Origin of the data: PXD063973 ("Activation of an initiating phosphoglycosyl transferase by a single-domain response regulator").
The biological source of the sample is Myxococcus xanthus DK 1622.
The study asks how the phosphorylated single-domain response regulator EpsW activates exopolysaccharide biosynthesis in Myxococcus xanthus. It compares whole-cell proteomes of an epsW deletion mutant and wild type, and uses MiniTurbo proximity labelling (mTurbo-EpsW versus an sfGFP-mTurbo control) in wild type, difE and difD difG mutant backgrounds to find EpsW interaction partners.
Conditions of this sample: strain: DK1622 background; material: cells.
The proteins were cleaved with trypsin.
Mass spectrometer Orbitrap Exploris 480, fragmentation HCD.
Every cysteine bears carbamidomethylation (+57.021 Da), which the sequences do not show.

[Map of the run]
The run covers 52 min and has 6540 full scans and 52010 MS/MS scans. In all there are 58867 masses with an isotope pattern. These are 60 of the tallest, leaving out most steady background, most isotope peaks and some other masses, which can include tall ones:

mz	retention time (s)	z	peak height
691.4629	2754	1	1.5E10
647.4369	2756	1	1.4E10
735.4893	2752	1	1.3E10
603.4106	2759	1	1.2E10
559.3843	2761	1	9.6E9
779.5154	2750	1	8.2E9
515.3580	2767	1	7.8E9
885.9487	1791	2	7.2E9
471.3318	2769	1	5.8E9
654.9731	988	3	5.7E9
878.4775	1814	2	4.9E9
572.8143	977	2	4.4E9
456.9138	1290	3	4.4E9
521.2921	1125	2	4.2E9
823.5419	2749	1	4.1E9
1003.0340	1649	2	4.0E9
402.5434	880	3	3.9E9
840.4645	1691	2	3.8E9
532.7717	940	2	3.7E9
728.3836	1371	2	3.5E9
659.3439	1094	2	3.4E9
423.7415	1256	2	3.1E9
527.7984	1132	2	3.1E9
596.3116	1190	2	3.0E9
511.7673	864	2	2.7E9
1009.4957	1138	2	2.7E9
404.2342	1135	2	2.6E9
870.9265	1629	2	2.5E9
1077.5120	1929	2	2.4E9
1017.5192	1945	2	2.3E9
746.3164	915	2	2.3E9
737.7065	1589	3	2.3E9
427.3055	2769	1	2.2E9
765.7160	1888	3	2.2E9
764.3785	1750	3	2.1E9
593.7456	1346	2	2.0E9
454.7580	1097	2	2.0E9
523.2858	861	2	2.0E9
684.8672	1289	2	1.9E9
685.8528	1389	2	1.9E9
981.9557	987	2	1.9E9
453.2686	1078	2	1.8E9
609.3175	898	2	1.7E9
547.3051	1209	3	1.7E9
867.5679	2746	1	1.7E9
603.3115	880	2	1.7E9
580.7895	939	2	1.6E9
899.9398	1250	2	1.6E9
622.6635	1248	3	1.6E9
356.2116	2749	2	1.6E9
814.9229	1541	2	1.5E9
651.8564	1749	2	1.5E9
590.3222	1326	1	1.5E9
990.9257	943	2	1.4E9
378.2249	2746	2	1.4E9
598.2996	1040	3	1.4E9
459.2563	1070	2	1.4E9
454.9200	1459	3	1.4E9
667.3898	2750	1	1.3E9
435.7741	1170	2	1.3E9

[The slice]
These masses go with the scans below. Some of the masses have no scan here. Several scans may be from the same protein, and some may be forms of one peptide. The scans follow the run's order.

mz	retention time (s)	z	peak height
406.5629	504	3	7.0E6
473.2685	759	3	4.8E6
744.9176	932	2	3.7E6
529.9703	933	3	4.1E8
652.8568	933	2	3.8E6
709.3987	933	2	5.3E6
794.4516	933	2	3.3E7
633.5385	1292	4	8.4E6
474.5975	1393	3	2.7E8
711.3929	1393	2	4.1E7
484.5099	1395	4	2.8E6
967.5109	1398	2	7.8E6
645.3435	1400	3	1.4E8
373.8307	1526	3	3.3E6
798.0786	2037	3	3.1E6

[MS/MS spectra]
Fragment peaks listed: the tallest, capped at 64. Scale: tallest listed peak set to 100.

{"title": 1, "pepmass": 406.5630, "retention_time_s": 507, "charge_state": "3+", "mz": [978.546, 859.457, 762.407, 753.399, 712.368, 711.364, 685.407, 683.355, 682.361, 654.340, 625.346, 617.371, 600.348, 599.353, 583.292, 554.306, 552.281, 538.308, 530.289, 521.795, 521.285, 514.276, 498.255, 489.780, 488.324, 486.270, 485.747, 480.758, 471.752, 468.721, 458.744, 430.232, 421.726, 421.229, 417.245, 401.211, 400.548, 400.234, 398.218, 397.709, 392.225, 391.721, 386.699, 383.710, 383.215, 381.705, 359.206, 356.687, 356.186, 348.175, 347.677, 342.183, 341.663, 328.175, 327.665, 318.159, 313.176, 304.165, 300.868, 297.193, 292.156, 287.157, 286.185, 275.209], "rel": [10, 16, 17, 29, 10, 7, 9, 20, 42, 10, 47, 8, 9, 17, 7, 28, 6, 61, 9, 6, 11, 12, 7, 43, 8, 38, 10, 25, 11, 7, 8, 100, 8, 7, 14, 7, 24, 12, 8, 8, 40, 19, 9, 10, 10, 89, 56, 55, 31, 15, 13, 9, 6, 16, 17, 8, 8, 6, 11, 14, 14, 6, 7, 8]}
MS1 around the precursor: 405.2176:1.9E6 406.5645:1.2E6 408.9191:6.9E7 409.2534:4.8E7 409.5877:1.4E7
Assignments: {"400.23": "y4", "514.28": "y5 +N", "682.36": "y7 +PA", "753.40": "y8 +A", "978.55": "y10 +PK", "489.78": "y10^2+", "538.31": "y11^2+ +P", "359.21": "y11^3+", "401.21": "b9-17^2+"}
First choice: AAPPKAPANRPGA
Confidence: firm

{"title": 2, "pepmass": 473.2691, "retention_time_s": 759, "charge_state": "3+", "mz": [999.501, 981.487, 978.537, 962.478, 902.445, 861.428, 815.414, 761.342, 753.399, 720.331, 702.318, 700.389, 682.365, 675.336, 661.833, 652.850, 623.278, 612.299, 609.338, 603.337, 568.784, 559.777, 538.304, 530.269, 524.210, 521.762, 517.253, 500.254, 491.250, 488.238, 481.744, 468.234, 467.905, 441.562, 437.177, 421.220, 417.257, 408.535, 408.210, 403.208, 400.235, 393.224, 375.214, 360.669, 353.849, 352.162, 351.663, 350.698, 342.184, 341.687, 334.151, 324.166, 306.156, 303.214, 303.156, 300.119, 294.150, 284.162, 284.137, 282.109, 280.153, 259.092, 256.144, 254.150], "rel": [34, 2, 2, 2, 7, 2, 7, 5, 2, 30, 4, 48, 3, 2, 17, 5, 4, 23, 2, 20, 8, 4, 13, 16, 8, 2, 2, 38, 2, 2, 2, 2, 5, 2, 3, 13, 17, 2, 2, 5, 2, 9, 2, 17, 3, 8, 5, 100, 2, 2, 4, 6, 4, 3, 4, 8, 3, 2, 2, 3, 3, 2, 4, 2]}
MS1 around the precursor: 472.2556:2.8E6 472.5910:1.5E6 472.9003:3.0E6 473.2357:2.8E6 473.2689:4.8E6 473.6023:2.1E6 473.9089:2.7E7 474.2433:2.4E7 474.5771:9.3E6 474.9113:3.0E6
Against scan 1, the neutral mass is about 200.12 Da heavier. Shared peaks include that scan's y4, y7, y8, y10 and y11^2+.
Assignments: {"400.24": "y4", "682.37": "y7 +PAN", "341.69": "y7^2+", "753.40": "y8 +A", "978.54": "y10 +PK", "538.30": "y11^2+ +P", "609.34": "y13^2+ +AA", "652.85": "y14^2+ +S", "254.15": "b3-18"}
First choice: LSAAPPKAPANRPGA
Confidence: fair

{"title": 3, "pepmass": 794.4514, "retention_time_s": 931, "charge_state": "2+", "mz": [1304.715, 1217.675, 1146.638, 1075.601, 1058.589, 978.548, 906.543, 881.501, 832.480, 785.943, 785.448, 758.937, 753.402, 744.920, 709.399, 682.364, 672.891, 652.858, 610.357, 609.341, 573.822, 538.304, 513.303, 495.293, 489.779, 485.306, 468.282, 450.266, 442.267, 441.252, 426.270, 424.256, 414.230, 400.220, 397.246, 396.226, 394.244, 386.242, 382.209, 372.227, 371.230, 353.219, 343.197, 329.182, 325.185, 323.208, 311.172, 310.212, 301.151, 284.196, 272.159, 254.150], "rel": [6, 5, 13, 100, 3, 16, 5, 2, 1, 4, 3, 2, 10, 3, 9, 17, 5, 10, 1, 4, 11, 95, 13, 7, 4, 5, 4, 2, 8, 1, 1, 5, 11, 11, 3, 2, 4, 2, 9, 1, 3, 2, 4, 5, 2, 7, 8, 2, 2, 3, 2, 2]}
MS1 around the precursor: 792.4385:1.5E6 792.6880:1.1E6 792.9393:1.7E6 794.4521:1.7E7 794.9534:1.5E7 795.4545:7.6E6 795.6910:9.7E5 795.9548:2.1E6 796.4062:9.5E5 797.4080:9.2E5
Relative to scan 1, the neutral mass is about 370.22 Da heavier. Recurring here: scan 1's y7, y8, y10, y10^2+ and y11^2+.
Assignments: {"682.36": "y7", "753.40": "y8 +A", "881.50": "y9 +K", "441.25": "y9^2+", "978.55": "y10 +P", "489.78": "y10^2+", "1075.60": "y11 +P", "538.30": "y11^2+", "1146.64": "y12 +A", "573.82": "y12^2+", "1217.68": "y13 +A", "609.34": "y13^2+", "1304.72": "y14 +S", "652.86": "y14^2+", "709.40": "y15^2+ +L", "744.92": "y16^2+ +A", "284.20": "b3 +VAL", "371.23": "b4 +S", "442.27": "b5 +A", "513.30": "b6 +A", "610.36": "b7 +P", "906.54": "b10 +PKA", "672.89": "b14^2+", "353.22": "b4-18", "424.26": "b5-18", "495.29": "b6-18", "485.31": "a6", "785.45": "precursor-18^2+", "785.94": "precursor-17^2+", "254.15": "internal-ALS-18", "272.16": "internal-ALS", "323.21": "internal-PPK", "343.20": "internal-ALSA", "394.24": "internal-APPK"}
First choice: VALSAAPPKAPANRPGA
Confidence: firm

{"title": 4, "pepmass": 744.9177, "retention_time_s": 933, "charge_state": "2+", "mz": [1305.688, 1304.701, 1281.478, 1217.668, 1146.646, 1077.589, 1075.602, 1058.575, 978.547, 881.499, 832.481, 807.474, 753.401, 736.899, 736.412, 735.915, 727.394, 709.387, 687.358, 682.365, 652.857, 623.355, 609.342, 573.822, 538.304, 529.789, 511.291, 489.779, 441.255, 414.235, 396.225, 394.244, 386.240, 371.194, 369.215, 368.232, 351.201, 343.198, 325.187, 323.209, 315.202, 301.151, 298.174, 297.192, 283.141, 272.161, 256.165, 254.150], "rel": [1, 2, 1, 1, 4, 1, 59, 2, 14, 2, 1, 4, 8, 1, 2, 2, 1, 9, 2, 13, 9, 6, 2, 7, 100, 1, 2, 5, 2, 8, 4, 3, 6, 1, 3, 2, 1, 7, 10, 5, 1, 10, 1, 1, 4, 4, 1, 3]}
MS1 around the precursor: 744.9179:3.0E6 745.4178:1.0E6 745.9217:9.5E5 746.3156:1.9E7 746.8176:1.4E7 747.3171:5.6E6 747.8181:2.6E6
Compared with scan 3, this peptide measures about 99.07 Da lighter. The two peak together, so the shorter may have broken off the longer in the ion source. Shared peaks include that scan's y11, y11^2+, y12, y12^2+, y13, y13^2+, y14 and y14^2+. Moved by the same mass: that scan's b4 to 272.16 (b3 here), b5 to 343.20 (b4 here), b6 to 414.24 (b5 here), b7 to 511.29 (b6 here), b10 to 807.47 (b9 here).
Assignments: {"682.37": "y7", "753.40": "y8 +A", "881.50": "y9 +K", "441.26": "y9^2+", "978.55": "y10 +P", "489.78": "y10^2+", "1075.60": "y11 +P", "538.30": "y11^2+", "1146.65": "y12 +A", "573.82": "y12^2+", "1217.67": "y13 +A", "609.34": "y13^2+", "1304.70": "y14 +S", "652.86": "y14^2+", "272.16": "b3 +ALS", "343.20": "b4 +A", "414.24": "b5 +A", "511.29": "b6 +P", "807.47": "b9 +PKA", "623.36": "b13^2+", "1058.58": "y11-17", "529.79": "y11-17^2+", "254.15": "b3-18", "325.19": "b4-18", "396.23": "b5-18", "315.20": "a4", "386.24": "a5", "735.92": "precursor-18^2+", "736.41": "precursor-17^2+", "283.14": "internal-PAN", "297.19": "internal-PKA", "323.21": "internal-PPK", "368.23": "internal-KAPA", "394.24": "internal-APPK"}
First choice: ALSAAPPKAPANRPGA
Confidence: firm

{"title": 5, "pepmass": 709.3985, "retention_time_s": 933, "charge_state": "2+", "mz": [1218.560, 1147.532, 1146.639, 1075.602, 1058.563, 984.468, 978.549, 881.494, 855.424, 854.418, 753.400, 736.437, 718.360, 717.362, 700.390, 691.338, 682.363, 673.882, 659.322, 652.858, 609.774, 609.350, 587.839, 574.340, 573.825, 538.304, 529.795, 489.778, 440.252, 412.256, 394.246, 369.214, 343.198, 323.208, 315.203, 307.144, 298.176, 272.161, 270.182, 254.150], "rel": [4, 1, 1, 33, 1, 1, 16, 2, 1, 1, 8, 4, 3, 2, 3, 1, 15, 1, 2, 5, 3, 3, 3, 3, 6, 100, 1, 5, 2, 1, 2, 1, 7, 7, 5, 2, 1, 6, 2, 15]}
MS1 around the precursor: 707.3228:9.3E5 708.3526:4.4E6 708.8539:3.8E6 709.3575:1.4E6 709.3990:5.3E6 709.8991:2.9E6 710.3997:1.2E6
Relative to scan 4, this peptide measures about 71.04 Da lighter. The two peak together, so the shorter may have broken off the longer in the ion source. Shared peaks include scan 4's y9, y10, y10^2+, y11, y11^2+, y12, y12^2+ and y14^2+. Shifted by that mass, divided by the ion's charge: that scan's b4 to 272.16 (b3 here), b5 to 343.20 (b4 here), b6 to 440.25 (b5 here), b9 to 736.44 (b8 here), b13^2+ to 587.84 (b12^2+ here).
Assignments: {"682.36": "y7", "753.40": "y8 +A", "881.49": "y9 +K", "978.55": "y10 +P", "489.78": "y10^2+", "1075.60": "y11 +P", "538.30": "y11^2+", "1146.64": "y12 +A", "573.83": "y12^2+", "652.86": "y14^2+ +SA", "272.16": "b3 +LSA", "343.20": "b4 +A", "440.25": "b5 +P", "736.44": "b8 +PKA", "587.84": "b12^2+", "529.80": "y11-17^2+", "254.15": "b3-18", "315.20": "a4", "412.26": "a5", "700.39": "precursor-18^2+", "323.21": "internal-PPK", "394.25": "internal-APPK"}
First choice: LSAAPPKAPANRPGA
Confidence: firm

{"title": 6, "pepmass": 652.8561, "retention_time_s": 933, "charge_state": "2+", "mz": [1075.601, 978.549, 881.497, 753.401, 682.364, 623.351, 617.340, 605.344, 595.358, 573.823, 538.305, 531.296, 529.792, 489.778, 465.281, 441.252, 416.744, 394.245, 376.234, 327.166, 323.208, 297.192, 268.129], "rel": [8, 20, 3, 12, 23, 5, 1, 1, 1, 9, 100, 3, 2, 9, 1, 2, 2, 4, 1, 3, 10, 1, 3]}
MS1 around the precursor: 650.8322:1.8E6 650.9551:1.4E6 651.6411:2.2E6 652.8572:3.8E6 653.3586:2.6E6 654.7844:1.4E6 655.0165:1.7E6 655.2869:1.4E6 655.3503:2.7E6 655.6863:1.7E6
Against scan 1, the neutral mass is about 87.03 Da heavier. Shared peaks include that scan's y7, y8, y10, y10^2+ and y11^2+.
Assignments: {"682.36": "y7", "753.40": "y8 +A", "881.50": "y9 +K", "441.25": "y9^2+", "978.55": "y10 +P", "489.78": "y10^2+", "1075.60": "y11 +P", "538.31": "y11^2+", "573.82": "y12^2+ +A", "327.17": "b4", "623.35": "b7 +PKA", "531.30": "b11^2+", "529.79": "y11-17^2+", "605.34": "b7-18", "595.36": "a7", "297.19": "internal-PKA", "323.21": "internal-PPK", "394.25": "internal-APPK", "465.28": "internal-PKAPA"}
First choice: SAAPPKAPANRPGA
Confidence: firm

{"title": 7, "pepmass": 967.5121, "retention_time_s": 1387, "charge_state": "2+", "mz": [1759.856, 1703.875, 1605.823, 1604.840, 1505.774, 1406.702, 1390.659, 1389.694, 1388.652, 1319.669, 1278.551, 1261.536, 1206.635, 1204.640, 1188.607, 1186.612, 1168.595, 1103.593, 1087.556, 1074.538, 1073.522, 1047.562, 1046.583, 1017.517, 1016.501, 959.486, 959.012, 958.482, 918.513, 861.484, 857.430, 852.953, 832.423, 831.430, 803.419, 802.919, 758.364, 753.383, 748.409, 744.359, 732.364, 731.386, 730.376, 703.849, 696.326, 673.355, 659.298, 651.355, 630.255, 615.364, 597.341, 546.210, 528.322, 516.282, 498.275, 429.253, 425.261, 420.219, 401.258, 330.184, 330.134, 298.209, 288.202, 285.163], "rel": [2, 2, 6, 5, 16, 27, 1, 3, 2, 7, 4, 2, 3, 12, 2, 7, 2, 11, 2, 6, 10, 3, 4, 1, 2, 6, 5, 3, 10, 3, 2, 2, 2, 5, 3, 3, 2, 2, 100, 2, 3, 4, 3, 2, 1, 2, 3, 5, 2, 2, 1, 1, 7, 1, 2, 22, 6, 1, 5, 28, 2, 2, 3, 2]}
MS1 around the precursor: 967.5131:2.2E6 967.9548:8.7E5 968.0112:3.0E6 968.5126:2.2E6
Assignments: {"288.20": "y2 +LR", "425.26": "y3 +H", "651.36": "y5 +PE", "748.41": "y6 +P", "861.48": "y7 +I", "918.51": "y8 +G", "1046.58": "y9 +Q", "1103.59": "y10 +G", "1204.64": "y11 +T", "1319.67": "y12 +D", "1406.70": "y13 +S", "703.85": "y13^2+", "1505.77": "y14 +V", "753.38": "y14^2+", "1604.84": "y15 +V", "802.92": "y15^2+", "1703.88": "y16 +V", "330.18": "b3 +VMV", "429.25": "b4 +V", "528.32": "b5 +V", "730.38": "b7 +SD", "831.43": "b8 +T", "1016.50": "b10 +GQ", "1073.52": "b11 +G", "1186.61": "b12 +I", "731.39": "y6-17", "1389.69": "y13-17", "597.34": "b6-18", "1168.60": "b12-18", "401.26": "a4", "959.01": "precursor-17^2+", "298.21": "internal-VVV", "803.42": "y15^2+ 13C"}
First choice: VMVVVSDTGQGIPPEHLR
Confidence: firm

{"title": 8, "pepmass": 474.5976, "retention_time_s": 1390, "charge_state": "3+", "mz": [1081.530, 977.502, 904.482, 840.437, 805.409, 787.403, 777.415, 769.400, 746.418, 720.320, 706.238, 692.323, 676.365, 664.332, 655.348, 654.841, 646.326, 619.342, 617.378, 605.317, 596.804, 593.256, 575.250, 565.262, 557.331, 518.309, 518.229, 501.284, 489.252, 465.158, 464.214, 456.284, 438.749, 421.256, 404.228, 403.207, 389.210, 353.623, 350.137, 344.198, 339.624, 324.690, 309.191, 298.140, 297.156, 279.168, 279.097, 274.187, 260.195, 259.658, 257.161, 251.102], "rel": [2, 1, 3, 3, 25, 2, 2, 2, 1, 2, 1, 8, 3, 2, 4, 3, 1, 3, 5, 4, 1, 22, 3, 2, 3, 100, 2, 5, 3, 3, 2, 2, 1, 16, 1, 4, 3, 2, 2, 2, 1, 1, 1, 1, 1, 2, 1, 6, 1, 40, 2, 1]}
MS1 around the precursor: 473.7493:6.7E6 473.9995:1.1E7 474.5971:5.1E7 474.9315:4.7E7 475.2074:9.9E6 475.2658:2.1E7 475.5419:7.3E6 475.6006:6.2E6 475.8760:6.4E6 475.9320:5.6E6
Assignments: {"274.19": "y2 +VR", "421.26": "y3 +F", "518.31": "y4 +P", "259.66": "y4^2+", "617.38": "y5 +V", "309.19": "y5^2+", "746.42": "y6 +E", "1081.53": "y9 +DYG", "605.32": "y10^2+ +K", "456.28": "b4", "619.34": "b5 +Y", "676.37": "b6 +G", "805.41": "b7 +E", "403.21": "b7^2+", "904.48": "b8 +V", "257.16": "y2-17", "404.23": "y3-17", "501.28": "y4-17", "596.80": "y10-17^2+", "787.40": "b7-18", "777.42": "a7", "251.10": "internal-DY-28", "279.10": "internal-DY", "344.20": "internal-VPF", "350.14": "internal-YGE", "464.21": "internal-KDYG", "465.16": "internal-DYGE"}
First choice: LVKDYGEVPFVR
Confidence: firm

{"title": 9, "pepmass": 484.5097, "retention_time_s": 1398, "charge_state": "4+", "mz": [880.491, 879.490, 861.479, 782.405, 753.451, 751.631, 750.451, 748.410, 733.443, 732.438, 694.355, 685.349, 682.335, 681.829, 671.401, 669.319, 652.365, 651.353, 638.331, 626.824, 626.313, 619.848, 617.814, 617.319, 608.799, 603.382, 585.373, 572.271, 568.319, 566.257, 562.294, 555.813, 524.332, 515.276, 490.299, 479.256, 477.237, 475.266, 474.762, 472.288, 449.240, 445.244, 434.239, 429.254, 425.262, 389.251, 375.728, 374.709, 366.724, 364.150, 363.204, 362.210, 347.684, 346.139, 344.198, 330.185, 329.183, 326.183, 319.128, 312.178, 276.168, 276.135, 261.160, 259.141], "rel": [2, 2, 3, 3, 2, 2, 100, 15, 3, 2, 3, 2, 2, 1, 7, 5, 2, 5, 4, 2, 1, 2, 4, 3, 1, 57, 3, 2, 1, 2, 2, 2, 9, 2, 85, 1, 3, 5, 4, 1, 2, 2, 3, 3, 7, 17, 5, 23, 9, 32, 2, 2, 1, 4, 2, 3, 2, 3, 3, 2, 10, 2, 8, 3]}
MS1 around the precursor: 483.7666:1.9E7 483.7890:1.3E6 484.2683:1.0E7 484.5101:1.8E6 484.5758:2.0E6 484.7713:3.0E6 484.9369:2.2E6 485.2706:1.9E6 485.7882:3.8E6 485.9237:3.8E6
Assignments: {"425.26": "y3 +HLR", "651.35": "y5 +PE", "326.18": "y5^2+", "748.41": "y6 +P", "374.71": "y6^2+", "330.19": "b3 +VMV", "429.25": "b4 +V", "515.28": "y9-17^2+", "312.18": "b3-18"}
First choice: VMVVVSDTGQGIPPEHLR isolated at M+1
Confidence: good

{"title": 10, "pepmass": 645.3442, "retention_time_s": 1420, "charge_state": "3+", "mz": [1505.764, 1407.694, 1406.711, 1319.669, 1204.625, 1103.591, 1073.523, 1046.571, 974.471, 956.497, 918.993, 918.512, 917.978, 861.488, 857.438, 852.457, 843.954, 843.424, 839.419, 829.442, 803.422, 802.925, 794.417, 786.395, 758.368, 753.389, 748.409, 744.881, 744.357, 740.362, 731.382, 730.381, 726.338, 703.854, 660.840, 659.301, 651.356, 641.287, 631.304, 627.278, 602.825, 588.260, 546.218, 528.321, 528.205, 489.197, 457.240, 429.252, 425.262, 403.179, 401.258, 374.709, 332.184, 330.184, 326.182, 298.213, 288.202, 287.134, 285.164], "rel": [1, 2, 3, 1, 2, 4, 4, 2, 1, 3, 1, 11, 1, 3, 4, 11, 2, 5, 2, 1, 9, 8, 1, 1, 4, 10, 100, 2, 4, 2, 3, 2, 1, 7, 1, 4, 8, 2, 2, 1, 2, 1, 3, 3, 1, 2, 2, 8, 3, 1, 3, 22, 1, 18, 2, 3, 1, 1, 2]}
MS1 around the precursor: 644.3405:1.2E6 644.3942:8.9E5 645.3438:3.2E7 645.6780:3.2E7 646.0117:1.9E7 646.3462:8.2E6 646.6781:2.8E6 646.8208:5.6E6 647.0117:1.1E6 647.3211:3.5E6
Same neutral mass as scan 7, at another charge. The peaks in common include that scan's y9, y10, y12, y13, y13^2+, y14, y14^2+ and y15^2+.
Assignments: {"288.20": "y2 +LR", "425.26": "y3 +H", "651.36": "y5 +PE", "326.18": "y5^2+", "748.41": "y6 +P", "374.71": "y6^2+", "861.49": "y7 +I", "918.51": "y8 +G", "1046.57": "y9 +Q", "1103.59": "y10 +G", "602.83": "y11^2+ +T", "1319.67": "y12 +D", "1406.71": "y13 +S", "703.85": "y13^2+", "1505.76": "y14 +V", "753.39": "y14^2+", "802.93": "y15^2+ +V", "852.46": "y16^2+ +V", "917.98": "y17^2+ +M", "330.18": "b3 +VMV", "429.25": "b4 +V", "528.32": "b5 +V", "730.38": "b7 +SD", "1073.52": "b11", "731.38": "y6-17", "744.88": "y14-17^2+", "794.42": "y15-17^2+", "401.26": "a4", "287.13": "internal-TGQ", "298.21": "internal-VVV", "403.18": "internal-VSDT", "803.42": "y15^2+ 13C"}
First choice: VMVVVSDTGQGIPPEHLR
Confidence: firm

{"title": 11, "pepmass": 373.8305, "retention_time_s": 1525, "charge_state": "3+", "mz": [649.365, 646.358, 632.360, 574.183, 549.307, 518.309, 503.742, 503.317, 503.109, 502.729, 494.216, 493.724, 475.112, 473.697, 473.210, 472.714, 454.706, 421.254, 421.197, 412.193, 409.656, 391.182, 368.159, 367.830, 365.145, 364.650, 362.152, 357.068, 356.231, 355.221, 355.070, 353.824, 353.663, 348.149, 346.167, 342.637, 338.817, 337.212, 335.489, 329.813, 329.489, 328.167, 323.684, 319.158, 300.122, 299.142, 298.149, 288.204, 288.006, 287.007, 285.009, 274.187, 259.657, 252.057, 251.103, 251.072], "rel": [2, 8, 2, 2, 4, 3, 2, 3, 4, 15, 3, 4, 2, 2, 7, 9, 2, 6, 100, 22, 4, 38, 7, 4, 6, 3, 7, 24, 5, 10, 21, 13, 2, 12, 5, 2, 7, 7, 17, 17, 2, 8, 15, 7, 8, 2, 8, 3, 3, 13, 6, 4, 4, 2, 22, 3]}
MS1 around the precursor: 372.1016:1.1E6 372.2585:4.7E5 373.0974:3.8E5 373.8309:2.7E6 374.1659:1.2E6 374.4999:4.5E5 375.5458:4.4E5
Relative to scan 8, the neutral mass is about 302.30 Da lighter. Shared peaks include scan 8's y2, y3, y4 and y4^2+. Shifted by that mass: that scan's b7 to 503.11 (b4 here).
Assignments: {"274.19": "y2 +VR", "421.25": "y3 +F", "518.31": "y4 +P", "259.66": "y4^2+", "421.20": "y7^2+ +GE[Cation:Ca]V", "502.73": "y8^2+ +Y", "335.49": "y8^3+", "503.11": "b4", "412.19": "y7-18^2+", "493.72": "y8-18^2+", "494.22": "y8-17^2+", "251.10": "a2", "475.11": "a4", "367.83": "precursor-18^3+", "368.16": "precursor-17^3+"}
First choice: DYGEVPFVR, carrying a calcium ion in place of two protons (+37.947 Da) at an undetermined site
Confidence: good

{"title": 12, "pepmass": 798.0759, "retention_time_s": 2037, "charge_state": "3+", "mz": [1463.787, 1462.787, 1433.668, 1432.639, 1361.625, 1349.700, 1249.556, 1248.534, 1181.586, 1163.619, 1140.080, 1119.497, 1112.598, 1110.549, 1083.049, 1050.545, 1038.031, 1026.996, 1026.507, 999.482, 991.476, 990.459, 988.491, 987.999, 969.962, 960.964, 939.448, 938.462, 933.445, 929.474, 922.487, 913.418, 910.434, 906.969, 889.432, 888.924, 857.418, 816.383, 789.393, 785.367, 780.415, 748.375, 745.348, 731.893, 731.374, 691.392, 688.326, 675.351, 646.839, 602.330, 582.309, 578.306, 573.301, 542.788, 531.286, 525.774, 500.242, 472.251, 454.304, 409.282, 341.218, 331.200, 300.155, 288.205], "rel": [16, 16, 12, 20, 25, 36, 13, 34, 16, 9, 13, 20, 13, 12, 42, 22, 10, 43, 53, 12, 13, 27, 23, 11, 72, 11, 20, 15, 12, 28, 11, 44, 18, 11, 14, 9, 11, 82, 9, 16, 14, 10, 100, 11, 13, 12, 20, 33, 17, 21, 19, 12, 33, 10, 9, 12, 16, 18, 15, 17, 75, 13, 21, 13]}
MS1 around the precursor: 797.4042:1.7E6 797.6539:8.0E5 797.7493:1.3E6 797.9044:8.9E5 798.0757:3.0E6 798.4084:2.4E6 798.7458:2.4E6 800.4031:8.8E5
Assignments: {"288.21": "y2 +IR", "531.29": "y4 +NE", "602.33": "y5 +A", "731.37": "y6 +E", "933.45": "y8 +DS", "990.46": "y9 +G", "1119.50": "y10 +E", "1248.53": "y11 +E", "1361.63": "y12 +I", "1432.64": "y13 +A", "785.37": "y14^2+ +H", "913.42": "y17^2+ +NAA", "969.96": "y18^2+ +I", "1026.51": "y19^2+ +L", "1083.05": "y20^2+ +L", "1140.08": "y21^2+ +N", "341.22": "b3 +LNL", "454.30": "b4 +L", "988.49": "b19^2+", "960.96": "y18-18^2+"}
First choice: LNLLINAAHAIEEGDSEANEIR
Confidence: firm

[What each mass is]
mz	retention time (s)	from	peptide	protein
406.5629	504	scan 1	AAPPKAPANRPGA	histidine kinase (Q1DEP3)
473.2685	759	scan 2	LSAAPPKAPANRPGA (uncertain)	histidine kinase (Q1DEP3), if the peptide is right
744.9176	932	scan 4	ALSAAPPKAPANRPGA	histidine kinase (Q1DEP3)
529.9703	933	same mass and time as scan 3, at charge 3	VALSAAPPKAPANRPGA	histidine kinase (Q1DEP3)
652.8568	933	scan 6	SAAPPKAPANRPGA	histidine kinase (Q1DEP3)
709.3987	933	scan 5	LSAAPPKAPANRPGA	histidine kinase (Q1DEP3)
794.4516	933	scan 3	VALSAAPPKAPANRPGA	histidine kinase (Q1DEP3)
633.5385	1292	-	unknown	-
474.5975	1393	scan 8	LVKDYGEVPFVR	histidine kinase (Q1DEP3)
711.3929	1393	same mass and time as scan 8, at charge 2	LVKDYGEVPFVR	histidine kinase (Q1DEP3)
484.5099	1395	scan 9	VMVVVSDTGQGIPPEHLR isolated at M+1	histidine kinase (Q1DEP3)
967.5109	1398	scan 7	VMVVVSDTGQGIPPEHLR	histidine kinase (Q1DEP3)
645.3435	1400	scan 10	VMVVVSDTGQGIPPEHLR	histidine kinase (Q1DEP3)
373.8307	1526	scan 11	DYGEVPFVR plus a calcium ion in place of two protons (+37.947 Da), site not determined	histidine kinase (Q1DEP3)
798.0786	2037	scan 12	LNLLINAAHAIEEGDSEANEIR	histidine kinase (Q1DEP3)

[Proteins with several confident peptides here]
- Scans 1, 3, 4, 5, 6, 7, 8, 9, 10, 11 and 12: 9 peptides of histidine kinase (MXAN_0612, Q1DEP3). These scans cover residues 588-599, 610-631, 642-659 and 707-723 of its 723 residues. Scan 2 may belong here too.